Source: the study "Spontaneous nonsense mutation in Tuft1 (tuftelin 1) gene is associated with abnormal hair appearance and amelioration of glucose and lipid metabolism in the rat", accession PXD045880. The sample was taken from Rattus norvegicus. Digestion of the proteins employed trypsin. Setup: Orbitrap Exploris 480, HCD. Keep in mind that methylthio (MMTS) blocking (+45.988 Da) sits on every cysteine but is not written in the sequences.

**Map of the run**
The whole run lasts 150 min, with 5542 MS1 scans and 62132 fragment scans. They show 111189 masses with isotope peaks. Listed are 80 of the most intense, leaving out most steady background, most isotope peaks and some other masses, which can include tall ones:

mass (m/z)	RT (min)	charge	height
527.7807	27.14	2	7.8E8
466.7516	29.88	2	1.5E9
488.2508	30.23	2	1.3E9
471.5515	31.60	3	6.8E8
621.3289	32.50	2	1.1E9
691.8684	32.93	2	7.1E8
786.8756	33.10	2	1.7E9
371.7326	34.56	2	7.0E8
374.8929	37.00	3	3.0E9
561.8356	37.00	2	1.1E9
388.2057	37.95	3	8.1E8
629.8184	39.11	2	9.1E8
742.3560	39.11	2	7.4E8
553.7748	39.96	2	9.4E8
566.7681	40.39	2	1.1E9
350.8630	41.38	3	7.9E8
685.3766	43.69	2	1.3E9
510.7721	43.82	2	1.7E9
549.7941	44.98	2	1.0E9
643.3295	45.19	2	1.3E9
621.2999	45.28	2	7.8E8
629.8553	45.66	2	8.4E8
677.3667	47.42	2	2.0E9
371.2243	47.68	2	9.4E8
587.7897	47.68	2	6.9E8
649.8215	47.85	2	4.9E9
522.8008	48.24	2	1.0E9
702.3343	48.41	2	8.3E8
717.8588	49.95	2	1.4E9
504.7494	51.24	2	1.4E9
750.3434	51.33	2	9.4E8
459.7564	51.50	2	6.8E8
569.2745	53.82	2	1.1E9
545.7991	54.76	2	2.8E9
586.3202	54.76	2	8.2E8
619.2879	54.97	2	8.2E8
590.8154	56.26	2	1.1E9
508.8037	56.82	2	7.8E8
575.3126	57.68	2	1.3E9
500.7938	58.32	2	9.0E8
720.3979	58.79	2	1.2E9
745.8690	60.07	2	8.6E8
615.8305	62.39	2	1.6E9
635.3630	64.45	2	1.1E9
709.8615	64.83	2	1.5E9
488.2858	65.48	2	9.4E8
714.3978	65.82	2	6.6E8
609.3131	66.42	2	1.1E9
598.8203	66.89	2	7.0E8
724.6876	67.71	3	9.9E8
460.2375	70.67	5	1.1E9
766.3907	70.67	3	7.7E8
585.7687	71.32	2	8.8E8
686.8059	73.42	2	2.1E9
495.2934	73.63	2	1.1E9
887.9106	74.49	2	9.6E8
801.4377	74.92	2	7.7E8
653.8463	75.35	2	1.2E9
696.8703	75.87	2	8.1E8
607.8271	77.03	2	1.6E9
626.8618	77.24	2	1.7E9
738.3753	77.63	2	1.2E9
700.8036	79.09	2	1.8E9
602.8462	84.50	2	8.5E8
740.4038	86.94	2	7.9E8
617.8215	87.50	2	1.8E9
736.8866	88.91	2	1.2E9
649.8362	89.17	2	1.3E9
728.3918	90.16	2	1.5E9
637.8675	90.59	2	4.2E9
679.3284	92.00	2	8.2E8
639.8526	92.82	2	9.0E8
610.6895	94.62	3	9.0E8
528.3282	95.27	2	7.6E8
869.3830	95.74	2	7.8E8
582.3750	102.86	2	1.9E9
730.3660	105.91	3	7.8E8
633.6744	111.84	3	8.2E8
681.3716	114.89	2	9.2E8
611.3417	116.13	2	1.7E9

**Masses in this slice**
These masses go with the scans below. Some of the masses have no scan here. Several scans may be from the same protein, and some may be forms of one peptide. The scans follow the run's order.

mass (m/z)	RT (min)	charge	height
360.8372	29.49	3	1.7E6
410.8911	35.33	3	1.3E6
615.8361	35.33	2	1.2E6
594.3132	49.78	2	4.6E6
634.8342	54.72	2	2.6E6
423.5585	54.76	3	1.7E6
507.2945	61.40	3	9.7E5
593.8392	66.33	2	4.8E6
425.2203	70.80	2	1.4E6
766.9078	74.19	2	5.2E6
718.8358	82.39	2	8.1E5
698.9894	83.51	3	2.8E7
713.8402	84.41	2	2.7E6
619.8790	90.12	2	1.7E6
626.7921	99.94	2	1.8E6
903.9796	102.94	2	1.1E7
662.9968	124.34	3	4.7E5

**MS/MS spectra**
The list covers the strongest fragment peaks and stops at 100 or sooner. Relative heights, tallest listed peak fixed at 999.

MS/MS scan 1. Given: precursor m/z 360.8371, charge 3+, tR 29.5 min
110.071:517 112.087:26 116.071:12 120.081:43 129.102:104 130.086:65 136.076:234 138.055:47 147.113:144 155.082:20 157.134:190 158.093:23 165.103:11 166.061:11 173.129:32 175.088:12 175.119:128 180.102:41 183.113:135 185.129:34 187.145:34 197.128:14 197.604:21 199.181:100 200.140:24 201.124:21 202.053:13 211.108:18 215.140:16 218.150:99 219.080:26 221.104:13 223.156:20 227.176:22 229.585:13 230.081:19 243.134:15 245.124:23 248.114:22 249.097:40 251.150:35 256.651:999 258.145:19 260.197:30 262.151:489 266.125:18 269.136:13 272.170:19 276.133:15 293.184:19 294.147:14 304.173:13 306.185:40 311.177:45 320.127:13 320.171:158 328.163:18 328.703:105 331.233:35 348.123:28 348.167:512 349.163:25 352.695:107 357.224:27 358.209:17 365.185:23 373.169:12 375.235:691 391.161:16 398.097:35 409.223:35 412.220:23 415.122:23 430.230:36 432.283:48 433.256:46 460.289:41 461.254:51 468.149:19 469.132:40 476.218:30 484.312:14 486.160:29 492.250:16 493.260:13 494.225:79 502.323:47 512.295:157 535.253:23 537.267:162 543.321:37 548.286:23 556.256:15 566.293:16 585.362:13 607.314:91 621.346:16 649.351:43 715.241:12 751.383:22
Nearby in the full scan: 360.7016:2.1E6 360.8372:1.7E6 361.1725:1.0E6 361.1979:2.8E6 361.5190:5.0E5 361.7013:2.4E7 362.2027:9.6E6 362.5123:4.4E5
Annotation: {"imm. H": 110.071, "y(1)-H2O+": 129.102, "y(1)-NH3+": 130.086, "imm. Y": 136.076, "y(1)+": 147.113, "y(2)-H2O+": 200.140, "y(2)-NH3+": 201.124, "y(2)+": 218.150, "b(2)-H2O+": 248.114, "b(2)-NH3+": 249.097, "b(2)+": 266.125, "y(3)+": 331.233, "b(3)-NH3+": 398.097, "b(3)+": 415.122, "y(4)+": 432.283, "b(4)-H2O+": 468.149, "b(4)-NH3+": 469.132, "b(4)+": 486.160, "y(6)-NH3+": 649.351}
ID: QHCAYTIAK
Assignment confidence: confident

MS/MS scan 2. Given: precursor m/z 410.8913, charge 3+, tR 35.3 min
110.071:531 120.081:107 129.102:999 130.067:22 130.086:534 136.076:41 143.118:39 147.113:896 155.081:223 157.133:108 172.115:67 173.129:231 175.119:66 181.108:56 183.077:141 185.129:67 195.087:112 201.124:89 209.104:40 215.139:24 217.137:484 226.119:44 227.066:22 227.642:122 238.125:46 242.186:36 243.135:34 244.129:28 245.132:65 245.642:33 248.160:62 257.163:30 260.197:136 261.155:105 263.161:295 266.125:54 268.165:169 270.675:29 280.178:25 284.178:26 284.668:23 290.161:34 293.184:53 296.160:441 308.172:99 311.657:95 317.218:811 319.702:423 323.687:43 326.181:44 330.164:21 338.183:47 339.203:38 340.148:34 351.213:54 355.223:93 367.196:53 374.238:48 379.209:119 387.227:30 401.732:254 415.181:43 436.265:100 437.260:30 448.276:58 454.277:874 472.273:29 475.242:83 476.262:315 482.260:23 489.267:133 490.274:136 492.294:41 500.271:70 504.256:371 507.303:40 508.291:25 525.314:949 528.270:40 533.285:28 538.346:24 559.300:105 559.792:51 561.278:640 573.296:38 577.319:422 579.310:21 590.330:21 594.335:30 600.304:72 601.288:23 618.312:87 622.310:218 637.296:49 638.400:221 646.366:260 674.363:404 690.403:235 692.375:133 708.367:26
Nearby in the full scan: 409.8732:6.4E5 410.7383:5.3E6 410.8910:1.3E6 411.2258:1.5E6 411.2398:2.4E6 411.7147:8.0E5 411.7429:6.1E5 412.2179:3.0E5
Annotation: {"y(1)-H2O+": 129.102, "y(1)-NH3+": 130.086, "y(1)+": 147.113, "b(2)+": 242.186, "y(2)-NH3+": 244.129, "y(2)+": 261.155, "y(3)+": 374.238, "a(4)+": 472.273, "b(4)-H2O+": 482.260, "y(4)+": 489.267, "b(4)+": 500.271, "y(5)-H2O+": 600.304, "y(5)-NH3+": 601.288, "y(5)+": 618.312}
ID: IKEELEDLNK
Assignment confidence: probable

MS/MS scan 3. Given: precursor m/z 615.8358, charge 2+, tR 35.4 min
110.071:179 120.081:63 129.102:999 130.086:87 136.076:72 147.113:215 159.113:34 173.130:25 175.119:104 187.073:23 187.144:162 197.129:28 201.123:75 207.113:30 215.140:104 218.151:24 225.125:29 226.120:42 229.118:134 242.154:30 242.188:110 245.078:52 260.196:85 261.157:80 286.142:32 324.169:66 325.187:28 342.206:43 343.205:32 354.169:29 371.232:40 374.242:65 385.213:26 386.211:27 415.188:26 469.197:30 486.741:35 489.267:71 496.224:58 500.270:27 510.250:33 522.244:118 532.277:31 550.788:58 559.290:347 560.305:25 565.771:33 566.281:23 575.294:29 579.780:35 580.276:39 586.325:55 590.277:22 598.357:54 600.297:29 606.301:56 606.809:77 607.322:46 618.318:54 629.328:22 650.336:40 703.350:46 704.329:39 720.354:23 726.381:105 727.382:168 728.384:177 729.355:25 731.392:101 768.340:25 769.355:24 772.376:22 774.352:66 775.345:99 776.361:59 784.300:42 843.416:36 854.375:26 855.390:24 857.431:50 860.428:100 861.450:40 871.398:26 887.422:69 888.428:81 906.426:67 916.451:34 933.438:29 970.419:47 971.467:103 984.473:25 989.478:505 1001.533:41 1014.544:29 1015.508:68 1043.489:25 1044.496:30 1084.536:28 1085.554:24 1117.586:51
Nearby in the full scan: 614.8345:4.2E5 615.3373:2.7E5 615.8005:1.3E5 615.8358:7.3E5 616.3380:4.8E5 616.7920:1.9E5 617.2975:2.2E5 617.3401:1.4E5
Same neutral mass as scan 2, in a different charge state and at about the same time. Shared peaks include scan 2's b(2)+, b(4)+, y(1)+, y(2)+, y(3)+, y(4)+ and y(5)+.
Annotation: {"y(1)-H2O+": 129.102, "y(1)-NH3+": 130.086, "y(1)+": 147.113, "b(2)+": 242.188, "y(2)+": 261.157, "b(3)+": 371.232, "y(3)+": 374.242, "y(4)+": 489.267, "b(4)+": 500.270, "y(9)++": 559.290, "y(5)-H2O+": 600.297, "prec-NH3++": 607.322, "y(5)+": 618.318, "y(6)+": 731.392, "y(7)-NH3+": 843.416, "b(7)+": 857.431, "y(7)+": 860.428, "y(8)-H2O+": 971.467, "y(8)+": 989.478, "b(9)+": 1084.536, "y(9)+": 1117.586}
ID: IKEELEDLNK
Assignment confidence: confident

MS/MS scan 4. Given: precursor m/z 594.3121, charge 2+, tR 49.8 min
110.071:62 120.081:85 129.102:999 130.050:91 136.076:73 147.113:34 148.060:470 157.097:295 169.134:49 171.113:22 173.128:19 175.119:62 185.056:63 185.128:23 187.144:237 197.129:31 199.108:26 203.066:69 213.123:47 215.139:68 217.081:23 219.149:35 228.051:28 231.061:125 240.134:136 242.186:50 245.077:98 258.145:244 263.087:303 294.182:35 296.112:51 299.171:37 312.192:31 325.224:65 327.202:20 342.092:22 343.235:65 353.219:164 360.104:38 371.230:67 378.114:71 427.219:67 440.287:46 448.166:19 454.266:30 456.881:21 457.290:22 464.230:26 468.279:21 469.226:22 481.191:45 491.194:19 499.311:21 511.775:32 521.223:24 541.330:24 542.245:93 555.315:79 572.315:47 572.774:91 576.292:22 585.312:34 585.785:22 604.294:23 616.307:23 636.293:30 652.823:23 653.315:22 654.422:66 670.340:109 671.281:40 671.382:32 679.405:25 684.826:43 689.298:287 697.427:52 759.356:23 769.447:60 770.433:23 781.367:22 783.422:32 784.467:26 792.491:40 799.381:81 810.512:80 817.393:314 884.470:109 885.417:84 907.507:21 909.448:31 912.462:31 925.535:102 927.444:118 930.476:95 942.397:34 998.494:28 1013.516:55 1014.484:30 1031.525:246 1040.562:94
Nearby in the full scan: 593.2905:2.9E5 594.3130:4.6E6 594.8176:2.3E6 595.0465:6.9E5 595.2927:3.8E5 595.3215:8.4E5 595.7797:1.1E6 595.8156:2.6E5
Annotation: {"a(2)+": 129.102, "y(1)-H2O+": 130.050, "y(1)+": 148.060, "b(2)+": 157.097, "PT-CO internal": 171.113, "TI-CO internal": 187.144, "TI-H2O internal": 197.129, "PT internal": 199.108, "DD-CO internal": 203.066, "TI internal": 215.139, "DD internal": 231.061, "b(3)-H2O+": 240.134, "IK internal": 242.186, "y(2)-H2O+": 245.077, "b(3)+": 258.145, "y(2)+": 263.087, "PTI-H2O internal": 294.182, "PTI internal": 312.192, "KPT internal": 327.202, "a(4)+": 343.235, "b(4)-H2O+": 353.219, "y(3)-H2O+": 360.104, "b(4)+": 371.230, "y(3)+": 378.114, "PTID internal": 427.219, "TIKP internal": 440.287, "b(9)-H2O++": 454.266, "y(4)+": 491.194, "b(10)-H2O++": 511.775, "PTIDD internal": 542.245, "y(6)+": 689.298, "b(7)+": 697.427, "b(8)-H2O+": 792.491, "y(7)-H2O+": 799.381, "b(8)+": 810.512, "y(7)+": 817.393, "y(8)-H2O+": 912.462, "b(9)+": 925.535, "y(8)+": 930.476, "y(9)-H2O+": 1013.516, "y(9)+": 1031.525, "b(10)+": 1040.562}
ID: GVTIKPTIDDE
Assignment confidence: confident

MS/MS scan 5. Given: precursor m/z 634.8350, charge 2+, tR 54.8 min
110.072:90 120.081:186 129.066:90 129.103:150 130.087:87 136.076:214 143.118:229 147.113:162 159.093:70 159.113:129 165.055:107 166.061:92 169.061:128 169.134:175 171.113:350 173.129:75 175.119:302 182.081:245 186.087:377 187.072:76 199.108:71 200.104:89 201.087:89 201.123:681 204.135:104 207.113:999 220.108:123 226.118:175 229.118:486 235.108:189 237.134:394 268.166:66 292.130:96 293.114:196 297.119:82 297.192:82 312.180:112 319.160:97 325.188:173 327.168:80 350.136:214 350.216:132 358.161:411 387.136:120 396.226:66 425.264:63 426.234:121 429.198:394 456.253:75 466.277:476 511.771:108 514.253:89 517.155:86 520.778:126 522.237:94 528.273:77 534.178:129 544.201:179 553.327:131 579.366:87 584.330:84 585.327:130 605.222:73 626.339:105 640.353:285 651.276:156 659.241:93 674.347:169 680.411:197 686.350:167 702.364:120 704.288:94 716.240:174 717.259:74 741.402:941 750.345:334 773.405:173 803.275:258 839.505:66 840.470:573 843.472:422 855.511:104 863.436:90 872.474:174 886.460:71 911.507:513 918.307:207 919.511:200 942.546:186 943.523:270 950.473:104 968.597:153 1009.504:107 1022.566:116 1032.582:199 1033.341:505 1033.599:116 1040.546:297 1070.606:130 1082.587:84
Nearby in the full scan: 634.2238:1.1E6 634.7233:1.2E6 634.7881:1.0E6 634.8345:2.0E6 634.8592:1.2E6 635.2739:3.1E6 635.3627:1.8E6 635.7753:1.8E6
Annotation: {"imm. H": 110.072, "y(1)+": 175.119, "a(2)+": 201.123, "b(2)+": 229.118, "y(2)+": 312.180, "b(3)+": 358.161, "y(3)+": 425.264, "b(4)+": 429.198, "y(8)++": 456.253, "y(9)-H2O++": 511.771, "y(9)++": 520.778, "b(5)+": 528.273, "y(4)+": 553.327, "y(5)+": 640.353, "y(6)+": 741.402, "y(7)+": 840.470, "y(8)+": 911.507, "y(9)+": 1040.546}
ID: DLEAVTSQLHR
Assignment confidence: confident

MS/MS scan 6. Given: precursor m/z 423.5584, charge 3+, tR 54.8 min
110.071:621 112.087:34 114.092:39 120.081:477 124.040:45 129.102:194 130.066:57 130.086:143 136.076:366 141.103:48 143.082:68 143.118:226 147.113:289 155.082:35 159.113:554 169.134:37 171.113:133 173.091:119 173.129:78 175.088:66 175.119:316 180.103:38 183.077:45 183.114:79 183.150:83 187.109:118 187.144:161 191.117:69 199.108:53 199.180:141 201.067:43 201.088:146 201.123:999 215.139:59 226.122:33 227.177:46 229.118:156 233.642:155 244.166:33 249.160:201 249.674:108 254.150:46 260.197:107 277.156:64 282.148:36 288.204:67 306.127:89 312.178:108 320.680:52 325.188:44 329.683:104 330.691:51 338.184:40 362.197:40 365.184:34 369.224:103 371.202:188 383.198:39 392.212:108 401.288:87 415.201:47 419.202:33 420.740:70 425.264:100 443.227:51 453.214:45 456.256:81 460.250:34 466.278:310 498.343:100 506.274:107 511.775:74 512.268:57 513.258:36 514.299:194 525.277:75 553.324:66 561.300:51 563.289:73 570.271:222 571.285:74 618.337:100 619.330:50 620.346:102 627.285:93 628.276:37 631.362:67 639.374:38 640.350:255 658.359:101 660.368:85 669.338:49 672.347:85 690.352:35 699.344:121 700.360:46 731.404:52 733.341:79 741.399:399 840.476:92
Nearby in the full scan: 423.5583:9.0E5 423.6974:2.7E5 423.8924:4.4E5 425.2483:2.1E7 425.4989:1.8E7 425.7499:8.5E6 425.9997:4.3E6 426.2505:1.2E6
Same neutral mass as scan 5, in a different charge state and at about the same time. Shared peaks include scan 5's y(1)+, y(2)+, y(3)+, y(4)+, y(5)+, y(6)+, y(7)+ and y(8)++.
Annotation: {"imm. H": 110.071, "imm. R-NH3": 112.087, "y(1)+": 175.119, "a(2)+": 201.123, "b(2)+": 229.118, "y(2)+": 312.178, "y(5)++": 320.680, "y(6)-H2O++": 362.197, "y(6)++": 371.202, "y(7)++": 420.740, "y(3)+": 425.264, "y(8)++": 456.256, "y(9)-H2O++": 511.775, "y(9)-NH3++": 512.268, "y(4)+": 553.324, "y(5)+": 640.350, "y(6)+": 741.399, "y(7)+": 840.476}
ID: DLEAVTSQLHR
Assignment confidence: confident

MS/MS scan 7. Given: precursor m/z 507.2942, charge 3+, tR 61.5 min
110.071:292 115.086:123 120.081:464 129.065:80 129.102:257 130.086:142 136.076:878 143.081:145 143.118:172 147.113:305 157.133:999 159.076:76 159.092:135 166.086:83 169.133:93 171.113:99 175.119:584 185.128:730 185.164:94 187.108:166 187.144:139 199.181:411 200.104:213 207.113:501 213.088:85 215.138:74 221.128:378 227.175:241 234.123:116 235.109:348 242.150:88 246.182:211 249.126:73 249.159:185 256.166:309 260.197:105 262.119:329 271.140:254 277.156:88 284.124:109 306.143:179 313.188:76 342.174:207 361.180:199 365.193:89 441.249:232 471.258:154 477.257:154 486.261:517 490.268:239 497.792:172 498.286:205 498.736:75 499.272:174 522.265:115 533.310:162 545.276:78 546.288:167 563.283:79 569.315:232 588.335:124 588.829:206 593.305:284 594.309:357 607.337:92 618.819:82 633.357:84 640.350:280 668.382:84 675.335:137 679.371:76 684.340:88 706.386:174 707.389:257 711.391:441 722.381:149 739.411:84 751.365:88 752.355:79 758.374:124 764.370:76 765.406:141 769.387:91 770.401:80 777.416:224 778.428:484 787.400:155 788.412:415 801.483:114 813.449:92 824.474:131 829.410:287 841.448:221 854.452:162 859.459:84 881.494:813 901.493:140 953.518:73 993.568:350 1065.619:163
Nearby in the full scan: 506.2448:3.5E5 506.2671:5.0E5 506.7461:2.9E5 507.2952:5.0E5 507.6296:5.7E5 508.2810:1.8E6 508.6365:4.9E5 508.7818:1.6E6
Annotation: {"imm. H": 110.071, "a(2)+": 157.133, "y(1)+": 175.119, "b(2)+": 185.128, "AIG internal": 242.150, "b(3)+": 256.166, "AAQ internal": 271.140, "QAI internal": 313.188, "y(9)++": 441.249, "y(10)++": 497.792, "y(11)++": 533.310, "y(5)+": 569.315, "y(12)-H2O++": 588.335, "y(12)-NH3++": 588.829, "y(6)+": 640.350, "y(14)++": 668.382, "b(8)-NH3+": 679.371, "y(7)+": 711.391, "y(8)+": 824.474, "y(9)+": 881.494, "y(11)+": 1065.619}
ID: LAAAQAIGLAAAHSVR
Assignment confidence: confident
Probable second peptide in the scan: AYALAFAER, charge 2, m/z 506.27; its peaks: b(2)+ 235.109, b(3)+ 306.143, b(5)+ 490.268, y(4)+ 522.265, y(5)+ 593.305, y(6)+ 706.386

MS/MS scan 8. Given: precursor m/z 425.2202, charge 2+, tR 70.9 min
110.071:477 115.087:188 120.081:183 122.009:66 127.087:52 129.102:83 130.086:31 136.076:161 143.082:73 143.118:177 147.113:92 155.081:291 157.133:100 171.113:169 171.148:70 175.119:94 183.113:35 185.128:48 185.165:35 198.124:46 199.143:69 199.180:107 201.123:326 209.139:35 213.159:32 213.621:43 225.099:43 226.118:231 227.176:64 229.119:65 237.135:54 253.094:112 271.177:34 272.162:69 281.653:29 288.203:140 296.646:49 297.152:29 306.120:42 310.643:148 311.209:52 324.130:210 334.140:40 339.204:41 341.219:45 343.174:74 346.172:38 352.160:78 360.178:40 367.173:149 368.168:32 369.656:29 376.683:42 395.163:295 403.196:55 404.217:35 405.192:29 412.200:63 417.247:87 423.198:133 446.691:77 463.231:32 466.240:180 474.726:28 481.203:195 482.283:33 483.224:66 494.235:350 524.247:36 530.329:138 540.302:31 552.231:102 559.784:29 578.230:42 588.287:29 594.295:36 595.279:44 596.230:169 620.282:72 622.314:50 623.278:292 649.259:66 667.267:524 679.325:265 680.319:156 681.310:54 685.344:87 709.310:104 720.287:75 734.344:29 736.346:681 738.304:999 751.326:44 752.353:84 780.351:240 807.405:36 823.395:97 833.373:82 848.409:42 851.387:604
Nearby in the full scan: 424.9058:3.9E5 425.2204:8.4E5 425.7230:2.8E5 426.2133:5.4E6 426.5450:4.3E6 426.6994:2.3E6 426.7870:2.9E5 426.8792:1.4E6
Annotation: {"a(2)+": 143.118, "b(2)+": 171.113, "y(1)+": 175.119, "y(2)-NH3+": 271.177, "y(2)+": 288.203, "y(3)+": 417.247, "y(4)+": 530.329, "y(5)+": 679.325, "y(6)+": 736.346}
ID: LGCLEIR
Assignment confidence: possible
Could also be: LGCLELR - possible
Mass alone cannot separate the I and L versions.

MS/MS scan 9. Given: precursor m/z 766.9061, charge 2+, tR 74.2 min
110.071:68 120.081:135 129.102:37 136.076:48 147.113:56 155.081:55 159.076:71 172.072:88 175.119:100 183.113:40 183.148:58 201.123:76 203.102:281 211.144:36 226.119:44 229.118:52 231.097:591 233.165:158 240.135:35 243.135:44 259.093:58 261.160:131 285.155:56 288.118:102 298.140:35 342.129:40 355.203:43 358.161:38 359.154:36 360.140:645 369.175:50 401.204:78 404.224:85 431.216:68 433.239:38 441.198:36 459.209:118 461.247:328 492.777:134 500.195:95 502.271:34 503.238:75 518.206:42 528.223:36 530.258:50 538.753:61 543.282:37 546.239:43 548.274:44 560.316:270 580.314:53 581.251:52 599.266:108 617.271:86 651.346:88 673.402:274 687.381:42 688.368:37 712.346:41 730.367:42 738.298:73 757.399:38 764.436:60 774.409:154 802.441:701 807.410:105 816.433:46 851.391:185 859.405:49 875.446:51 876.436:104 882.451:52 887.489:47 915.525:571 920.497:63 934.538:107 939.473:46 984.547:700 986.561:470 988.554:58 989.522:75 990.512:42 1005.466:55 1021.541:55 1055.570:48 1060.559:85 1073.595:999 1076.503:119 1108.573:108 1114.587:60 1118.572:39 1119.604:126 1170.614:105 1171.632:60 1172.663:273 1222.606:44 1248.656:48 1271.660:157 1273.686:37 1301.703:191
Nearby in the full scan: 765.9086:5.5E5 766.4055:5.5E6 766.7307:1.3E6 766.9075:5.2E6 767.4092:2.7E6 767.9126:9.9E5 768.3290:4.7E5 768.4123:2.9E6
Annotation: {"imm. F": 120.081, "y(1)-H2O+": 129.102, "y(1)+": 147.113, "b(2)+": 172.072, "b(3)+": 285.155, "y(4)+": 433.239, "y(11)++": 560.316, "y(5)+": 580.314, "b(6)+": 599.266, "y(6)+": 651.346, "y(7)+": 764.436, "b(9)+": 882.451, "y(9)+": 934.538, "y(11)+": 1119.604, "y(12)+": 1248.656}
ID: GNLEGQGLIAFGQTK
Assignment confidence: likely
Probable second peptide in the scan: AADHVEDLPGALSTLSDLHAHK, charge 3, m/z 766.40; its peaks: y(7)+ 807.410, b(8)+ 851.391, y(8)+ 920.497, b(10)+ 1005.466, y(9)+ 1021.541, b(11)+ 1076.503, y(10)+ 1108.573

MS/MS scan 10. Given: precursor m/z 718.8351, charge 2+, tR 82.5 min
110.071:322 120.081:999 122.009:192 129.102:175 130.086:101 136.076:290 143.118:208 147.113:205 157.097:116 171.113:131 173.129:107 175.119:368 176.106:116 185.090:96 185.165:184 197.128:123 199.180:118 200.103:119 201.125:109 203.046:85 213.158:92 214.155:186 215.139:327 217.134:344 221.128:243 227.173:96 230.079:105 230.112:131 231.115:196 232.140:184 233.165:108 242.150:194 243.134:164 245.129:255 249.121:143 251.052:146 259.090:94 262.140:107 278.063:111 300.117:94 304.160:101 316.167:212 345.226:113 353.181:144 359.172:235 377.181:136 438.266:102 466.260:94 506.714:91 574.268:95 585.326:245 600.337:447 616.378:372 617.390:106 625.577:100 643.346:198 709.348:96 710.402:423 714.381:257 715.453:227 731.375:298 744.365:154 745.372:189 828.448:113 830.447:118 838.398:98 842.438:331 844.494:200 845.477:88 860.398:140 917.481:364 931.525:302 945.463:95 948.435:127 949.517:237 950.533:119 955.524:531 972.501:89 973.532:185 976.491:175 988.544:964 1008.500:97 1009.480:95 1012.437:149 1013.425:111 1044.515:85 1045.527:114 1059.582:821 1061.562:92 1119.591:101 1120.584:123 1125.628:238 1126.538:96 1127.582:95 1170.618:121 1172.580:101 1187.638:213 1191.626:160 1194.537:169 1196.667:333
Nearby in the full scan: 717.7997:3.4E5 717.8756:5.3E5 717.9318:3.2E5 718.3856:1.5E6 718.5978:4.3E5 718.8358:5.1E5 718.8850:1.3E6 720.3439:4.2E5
Annotation: {"y(1)-H2O+": 129.102, "y(1)-NH3+": 130.086, "y(1)+": 147.113, "a(2)+": 215.139, "b(2)+": 243.134, "y(2)+": 262.140, "y(6)+": 600.337, "y(7)+": 731.375, "y(8)+": 830.447, "y(9)+": 917.481, "y(10)+": 1045.527, "y(11)+": 1194.537}
ID: ELCQSVMPAGIDK
Assignment confidence: probable
Probable second peptide in the scan: QLAGILQAPLEER, charge 2, m/z 719.41; its peaks: y(1)+ 175.119, b(2)+ 242.150, y(2)+ 304.160, y(6)+ 714.381, y(7)+ 842.438, y(8)+ 955.524, y(10)+ 1125.628, y(11)+ 1196.667

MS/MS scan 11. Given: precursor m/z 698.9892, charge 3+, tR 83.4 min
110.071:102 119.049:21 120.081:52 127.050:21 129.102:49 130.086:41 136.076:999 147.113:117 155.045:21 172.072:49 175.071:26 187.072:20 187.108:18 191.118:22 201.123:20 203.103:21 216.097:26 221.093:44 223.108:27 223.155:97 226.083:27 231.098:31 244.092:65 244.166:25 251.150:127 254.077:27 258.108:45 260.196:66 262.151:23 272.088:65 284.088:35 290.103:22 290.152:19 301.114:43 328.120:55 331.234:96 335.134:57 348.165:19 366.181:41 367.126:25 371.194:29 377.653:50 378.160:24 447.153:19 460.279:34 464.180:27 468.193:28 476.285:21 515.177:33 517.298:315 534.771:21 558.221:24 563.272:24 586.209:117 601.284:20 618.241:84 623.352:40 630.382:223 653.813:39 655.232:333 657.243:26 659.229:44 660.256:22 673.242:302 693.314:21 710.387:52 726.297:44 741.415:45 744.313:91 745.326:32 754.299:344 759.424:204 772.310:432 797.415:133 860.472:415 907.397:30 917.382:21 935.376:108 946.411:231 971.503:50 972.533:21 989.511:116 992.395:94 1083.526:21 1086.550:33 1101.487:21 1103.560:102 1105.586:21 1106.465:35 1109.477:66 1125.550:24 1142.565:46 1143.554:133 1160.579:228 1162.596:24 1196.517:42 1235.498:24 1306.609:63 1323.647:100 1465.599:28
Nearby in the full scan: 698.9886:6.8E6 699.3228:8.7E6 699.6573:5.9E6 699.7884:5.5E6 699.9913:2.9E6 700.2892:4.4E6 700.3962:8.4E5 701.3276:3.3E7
Annotation: {"imm. H": 110.071, "y(1)-H2O+": 129.102, "y(1)-NH3+": 130.086, "imm. Y": 136.076, "y(1)+": 147.113, "GN internal": 172.072, "GE internal": 187.072, "SV internal": 187.108, "ET-CO internal": 203.103, "NE-CO internal": 216.097, "YG internal": 221.093, "a(2)+": 223.155, "NE-H2O internal": 226.083, "ET internal": 231.098, "NE internal": 244.092, "b(2)+": 251.150, "GEA internal": 258.108, "y(2)+": 260.196, "GNE internal": 301.114, "b(6)-H2O++": 328.120, "y(3)+": 331.234, "YGN internal": 335.134, "b(3)-H2O+": 348.165, "b(3)+": 366.181, "IGEA internal": 371.194, "b(7)-H2O++": 377.653, "y(4)+": 460.279, "YGNE internal": 464.180, "b(8)++": 468.193, "b(4)+": 515.177, "y(5)+": 517.298, "b(5)+": 586.209, "b(11)++": 618.241, "y(6)+": 630.382, "y(12)-NH3++": 653.813, "b(6)-H2O+": 655.232, "b(12)-NH3++": 660.256, "b(6)+": 673.242, "prec-NH3+++": 693.314, "y(7)-H2O+": 741.415, "a(7)+": 744.313, "b(7)-H2O+": 754.299, "y(7)+": 759.424, "b(7)+": 772.310, "y(8)+": 860.472, "b(8)+": 935.376, "y(9)-H2O+": 971.503, "y(9)+": 989.511, "b(9)+": 992.395, "y(10)+": 1103.560, "y(11)-H2O+": 1142.565, "y(11)-NH3+": 1143.554, "y(11)+": 1160.579, "b(11)+": 1235.498, "y(12)-NH3+": 1306.609, "y(12)+": 1323.647}
ID: HIDCASVYGNETEIGEALK
Assignment confidence: confident

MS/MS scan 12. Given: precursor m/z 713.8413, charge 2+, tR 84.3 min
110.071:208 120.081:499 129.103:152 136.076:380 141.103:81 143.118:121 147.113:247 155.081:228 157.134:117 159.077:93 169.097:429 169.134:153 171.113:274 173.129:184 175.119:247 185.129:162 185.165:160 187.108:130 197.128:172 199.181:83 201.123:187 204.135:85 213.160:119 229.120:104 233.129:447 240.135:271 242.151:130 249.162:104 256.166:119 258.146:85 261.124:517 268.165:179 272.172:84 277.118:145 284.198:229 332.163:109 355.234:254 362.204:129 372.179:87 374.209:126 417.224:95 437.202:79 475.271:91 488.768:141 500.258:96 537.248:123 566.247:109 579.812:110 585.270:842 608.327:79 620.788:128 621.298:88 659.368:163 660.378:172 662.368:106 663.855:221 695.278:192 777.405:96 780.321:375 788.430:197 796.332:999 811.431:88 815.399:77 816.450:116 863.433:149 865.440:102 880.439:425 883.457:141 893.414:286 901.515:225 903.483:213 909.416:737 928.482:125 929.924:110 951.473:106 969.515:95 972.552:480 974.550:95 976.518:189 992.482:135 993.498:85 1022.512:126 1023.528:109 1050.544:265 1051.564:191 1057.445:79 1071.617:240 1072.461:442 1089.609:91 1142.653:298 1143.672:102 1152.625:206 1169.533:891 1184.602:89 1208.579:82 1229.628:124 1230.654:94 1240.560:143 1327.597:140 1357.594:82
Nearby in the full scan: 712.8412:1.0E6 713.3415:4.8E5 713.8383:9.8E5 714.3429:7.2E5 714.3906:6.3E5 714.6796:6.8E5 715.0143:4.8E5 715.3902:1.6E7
Annotation: {"imm. Y": 136.076, "b(2)-H2O+": 169.097, "y(1)+": 175.119, "b(2)+": 187.108, "b(3)-H2O+": 240.135, "b(3)+": 258.146, "APY internal": 332.163, "PYI internal": 374.209, "y(3)+": 437.202, "b(5)-H2O+": 500.258, "y(4)+": 566.247, "y(9)++": 585.270, "y(10)++": 620.788, "y(5)+": 695.278, "y(6)+": 796.332, "y(7)+": 909.416, "y(9)+": 1169.533, "y(10)+": 1240.560, "y(11)+": 1327.597}
ID: VSAPYITEECLR
Assignment confidence: confident

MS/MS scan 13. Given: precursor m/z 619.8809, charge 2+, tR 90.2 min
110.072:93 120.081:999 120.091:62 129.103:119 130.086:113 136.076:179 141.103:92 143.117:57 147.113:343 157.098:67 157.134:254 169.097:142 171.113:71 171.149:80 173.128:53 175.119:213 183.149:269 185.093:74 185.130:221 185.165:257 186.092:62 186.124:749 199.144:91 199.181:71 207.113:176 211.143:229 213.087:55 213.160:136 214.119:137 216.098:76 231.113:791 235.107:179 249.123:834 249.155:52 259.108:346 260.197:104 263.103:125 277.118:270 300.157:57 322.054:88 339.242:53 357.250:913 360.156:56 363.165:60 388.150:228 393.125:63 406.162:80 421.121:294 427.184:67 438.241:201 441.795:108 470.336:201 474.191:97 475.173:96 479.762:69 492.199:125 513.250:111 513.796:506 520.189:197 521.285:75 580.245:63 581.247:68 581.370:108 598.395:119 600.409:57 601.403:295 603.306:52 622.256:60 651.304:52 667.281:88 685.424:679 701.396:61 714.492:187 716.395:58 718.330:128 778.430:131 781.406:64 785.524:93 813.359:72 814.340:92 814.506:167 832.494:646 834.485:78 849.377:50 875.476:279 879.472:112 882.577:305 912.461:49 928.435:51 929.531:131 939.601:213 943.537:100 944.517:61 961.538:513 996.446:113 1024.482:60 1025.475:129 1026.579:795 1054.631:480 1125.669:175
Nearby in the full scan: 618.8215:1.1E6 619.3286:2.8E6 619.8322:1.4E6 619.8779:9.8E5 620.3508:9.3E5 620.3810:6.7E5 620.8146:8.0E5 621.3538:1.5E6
Annotation: {"a(2)+": 157.134, "y(1)+": 175.119, "b(2)+": 185.130, "b(3)+": 300.157, "y(8)++": 441.795, "y(5)+": 601.403, "y(6)+": 714.492, "y(7)+": 785.524, "y(8)+": 882.577, "y(9)+": 939.601, "y(10)+": 1054.631, "y(11)+": 1125.669}
ID: IADGPALTLLVR
Assignment confidence: probable
Probable second peptide in the scan: EFEFSQLPLK, charge 2, m/z 619.33; its peaks: y(1)+ 147.113, y(2)+ 260.197, b(2)+ 277.118, y(3)+ 357.250, b(3)+ 406.162, y(4)+ 470.336, y(5)+ 598.395, y(6)+ 685.424, y(7)+ 832.494, y(8)+ 961.538

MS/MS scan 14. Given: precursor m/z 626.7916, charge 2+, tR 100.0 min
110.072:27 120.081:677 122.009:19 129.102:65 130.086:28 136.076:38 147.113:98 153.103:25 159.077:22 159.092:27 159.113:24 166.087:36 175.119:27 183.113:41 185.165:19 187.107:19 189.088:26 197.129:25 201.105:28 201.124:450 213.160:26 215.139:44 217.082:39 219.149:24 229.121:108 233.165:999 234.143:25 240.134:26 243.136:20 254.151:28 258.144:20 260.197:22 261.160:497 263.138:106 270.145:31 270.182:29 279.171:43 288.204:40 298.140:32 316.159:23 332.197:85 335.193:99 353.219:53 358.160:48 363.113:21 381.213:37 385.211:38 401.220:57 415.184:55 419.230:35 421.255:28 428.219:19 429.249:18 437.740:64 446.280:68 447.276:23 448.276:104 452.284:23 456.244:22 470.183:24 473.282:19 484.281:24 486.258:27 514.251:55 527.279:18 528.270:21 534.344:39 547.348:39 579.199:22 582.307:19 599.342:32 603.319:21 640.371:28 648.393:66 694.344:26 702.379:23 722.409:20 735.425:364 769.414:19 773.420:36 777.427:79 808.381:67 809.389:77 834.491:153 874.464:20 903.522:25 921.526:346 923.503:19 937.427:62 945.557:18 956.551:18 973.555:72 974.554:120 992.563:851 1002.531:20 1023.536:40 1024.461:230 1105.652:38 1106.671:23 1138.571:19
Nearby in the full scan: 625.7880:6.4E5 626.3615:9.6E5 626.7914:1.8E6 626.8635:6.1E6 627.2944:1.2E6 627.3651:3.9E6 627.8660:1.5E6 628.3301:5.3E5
Annotation: {"y(1)-H2O+": 129.102, "y(1)-NH3+": 130.086, "y(1)+": 147.113, "imm. W": 159.092, "a(2)+": 201.124, "b(2)+": 229.121, "y(2)+": 260.197, "b(3)-H2O+": 298.140, "y(3)-NH3+": 429.249, "y(3)+": 446.280, "y(5)+": 694.344, "y(6)+": 808.381, "y(7)+": 937.427, "y(8)+": 1024.461}
ID: DLSENCVWLK
Assignment confidence: confident
Probable second peptide in the scan: FLASVSTVLTSK, charge 2, m/z 626.87; its peaks: b(2)+ 261.160, b(3)+ 332.197, y(3)+ 335.193, b(4)+ 419.230, y(4)+ 448.276, y(5)+ 547.348, y(6)+ 648.393, y(7)+ 735.425, y(8)+ 834.491, y(9)+ 921.526, y(10)+ 992.563, y(11)+ 1105.652

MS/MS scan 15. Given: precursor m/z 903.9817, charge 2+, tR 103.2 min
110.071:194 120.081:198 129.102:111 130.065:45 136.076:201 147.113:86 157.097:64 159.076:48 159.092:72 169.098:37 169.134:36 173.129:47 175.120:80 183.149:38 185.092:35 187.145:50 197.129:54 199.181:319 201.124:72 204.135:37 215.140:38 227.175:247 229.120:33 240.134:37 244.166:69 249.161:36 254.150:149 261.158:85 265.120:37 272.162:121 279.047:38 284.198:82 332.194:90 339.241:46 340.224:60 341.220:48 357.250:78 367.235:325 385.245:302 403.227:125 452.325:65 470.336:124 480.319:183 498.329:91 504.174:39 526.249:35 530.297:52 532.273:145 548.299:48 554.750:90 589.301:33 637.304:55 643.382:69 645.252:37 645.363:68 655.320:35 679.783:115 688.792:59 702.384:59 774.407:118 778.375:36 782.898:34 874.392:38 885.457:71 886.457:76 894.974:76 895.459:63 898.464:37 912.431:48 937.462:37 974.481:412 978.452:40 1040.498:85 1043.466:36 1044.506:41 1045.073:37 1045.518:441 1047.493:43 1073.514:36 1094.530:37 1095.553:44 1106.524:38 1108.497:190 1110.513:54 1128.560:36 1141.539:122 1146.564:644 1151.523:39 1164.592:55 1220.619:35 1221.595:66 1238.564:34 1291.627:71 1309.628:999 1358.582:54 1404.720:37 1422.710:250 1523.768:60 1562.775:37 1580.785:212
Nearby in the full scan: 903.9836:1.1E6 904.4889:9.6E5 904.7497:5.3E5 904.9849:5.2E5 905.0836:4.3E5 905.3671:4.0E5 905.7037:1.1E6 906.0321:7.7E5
Annotation: {"y(1)-H2O+": 129.102, "imm. Y": 136.076, "y(1)+": 147.113, "GT internal": 159.076, "TI-CO internal": 187.145, "TI-H2O internal": 197.129, "a(2)+": 199.181, "y(2)+": 204.135, "TI internal": 215.140, "b(2)+": 227.175, "LGT-H2O internal": 254.150, "y(3)+": 261.158, "YT internal": 265.120, "LGT internal": 272.162, "b(3)+": 284.198, "y(4)+": 332.194, "a(4)+": 357.250, "b(4)-H2O+": 367.235, "b(4)+": 385.245, "y(5)+": 403.227, "a(5)+": 470.336, "b(5)-H2O+": 480.319, "b(5)+": 498.329, "y(6)+": 532.273, "b(6)-H2O+": 643.382, "y(7)+": 645.363, "y(13)++": 655.320, "y(8)+": 774.407, "prec-H2O++": 894.974, "prec-NH3++": 895.459, "y(10)+": 974.481, "y(11)+": 1045.518, "y(12)-H2O+": 1128.560, "y(12)+": 1146.564, "y(13)-H2O+": 1291.627, "y(13)+": 1309.628, "b(13)+": 1404.720, "y(14)+": 1422.710, "y(15)+": 1523.768, "y(16)-H2O+": 1562.775, "y(16)+": 1580.785}
ID: LLGTIYTAAEEIEAAGGK
Assignment confidence: confident

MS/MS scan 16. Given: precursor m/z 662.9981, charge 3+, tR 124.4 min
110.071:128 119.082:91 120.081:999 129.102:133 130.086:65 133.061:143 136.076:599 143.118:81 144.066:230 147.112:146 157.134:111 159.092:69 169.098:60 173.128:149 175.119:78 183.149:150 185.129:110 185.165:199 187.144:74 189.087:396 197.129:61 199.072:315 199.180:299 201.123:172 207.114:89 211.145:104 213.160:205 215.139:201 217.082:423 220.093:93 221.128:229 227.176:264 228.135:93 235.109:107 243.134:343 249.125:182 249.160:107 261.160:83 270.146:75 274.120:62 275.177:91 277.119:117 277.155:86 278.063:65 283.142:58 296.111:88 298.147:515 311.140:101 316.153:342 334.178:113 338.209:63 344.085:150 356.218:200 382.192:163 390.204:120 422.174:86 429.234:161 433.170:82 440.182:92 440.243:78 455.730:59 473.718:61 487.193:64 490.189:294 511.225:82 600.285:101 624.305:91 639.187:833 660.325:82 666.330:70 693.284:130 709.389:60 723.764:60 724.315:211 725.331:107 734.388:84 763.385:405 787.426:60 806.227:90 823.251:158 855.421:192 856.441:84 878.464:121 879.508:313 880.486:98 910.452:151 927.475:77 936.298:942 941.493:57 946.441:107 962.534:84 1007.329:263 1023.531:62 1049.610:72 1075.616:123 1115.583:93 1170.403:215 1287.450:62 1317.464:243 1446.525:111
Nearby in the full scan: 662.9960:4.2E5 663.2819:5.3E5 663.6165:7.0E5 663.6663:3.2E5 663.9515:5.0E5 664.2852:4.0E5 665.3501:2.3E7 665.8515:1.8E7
Annotation: {"imm. F": 120.081, "y(1)-H2O+": 129.102, "y(1)-NH3+": 130.086, "imm. Y": 136.076, "y(1)+": 147.112, "y(3)++": 173.128, "b(2)-NH3+": 199.072, "y(4)-NH3++": 215.139, "y(5)++": 298.147, "y(7)++": 382.192, "y(8)++": 455.730, "y(6)+": 666.330, "b(6)+": 693.284, "y(7)+": 763.385, "y(8)+": 910.452, "y(9)+": 1023.531}
ID: QSNAEYLASLFPACTVVK
Assignment confidence: probable

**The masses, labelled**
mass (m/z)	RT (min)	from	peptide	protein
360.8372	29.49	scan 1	QHCAYTIAK	Hsdl2
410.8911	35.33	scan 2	IKEELEDLNK	Stx2
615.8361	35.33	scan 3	IKEELEDLNK	Stx2
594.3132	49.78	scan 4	GVTIKPTIDDE	Eif2s3y
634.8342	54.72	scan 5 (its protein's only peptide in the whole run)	DLEAVTSQLHR	Ccdc167 (rests on one peptide)
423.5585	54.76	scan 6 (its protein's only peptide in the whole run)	DLEAVTSQLHR	Ccdc167 (rests on one peptide)
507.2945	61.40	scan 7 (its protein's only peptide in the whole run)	LAAAQAIGLAAAHSVR	Bloc1s3 (rests on one peptide)
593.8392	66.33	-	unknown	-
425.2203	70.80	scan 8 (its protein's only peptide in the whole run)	LGCLEIR (I or L uncertain)	Ptk2 (or a close relative) (rests on one peptide)
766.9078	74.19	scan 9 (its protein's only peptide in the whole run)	GNLEGQGLIAFGQTK (uncertain)	Slc25a44, if the peptide is right (rests on one peptide)
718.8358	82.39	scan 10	ELCQSVMPAGIDK	Nup205
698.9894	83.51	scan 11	HIDCASVYGNETEIGEALK	Akr1a1
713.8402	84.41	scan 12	VSAPYITEECLR	Ube3c
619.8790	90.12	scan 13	IADGPALTLLVR	Ube3c
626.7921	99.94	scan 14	DLSENCVWLK	Diaph2
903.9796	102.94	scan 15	LLGTIYTAAEEIEAAGGK	Hsdl2
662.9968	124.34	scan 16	QSNAEYLASLFPACTVVK	Steap3

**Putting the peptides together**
- Scans 1 and 15: 2 peptides of Hydroxysteroid dehydrogenase-like protein 2 (Hsdl2, Q4V8F9). These scans cover residues 50-67 and 164-172 of its 524 residues.
- Scans 12 and 13: 2 peptides of Ubiquitin-protein ligase E3C (Ube3c, D3ZHB7). These scans cover residues 88-99 and 386-397 of its 1083 residues.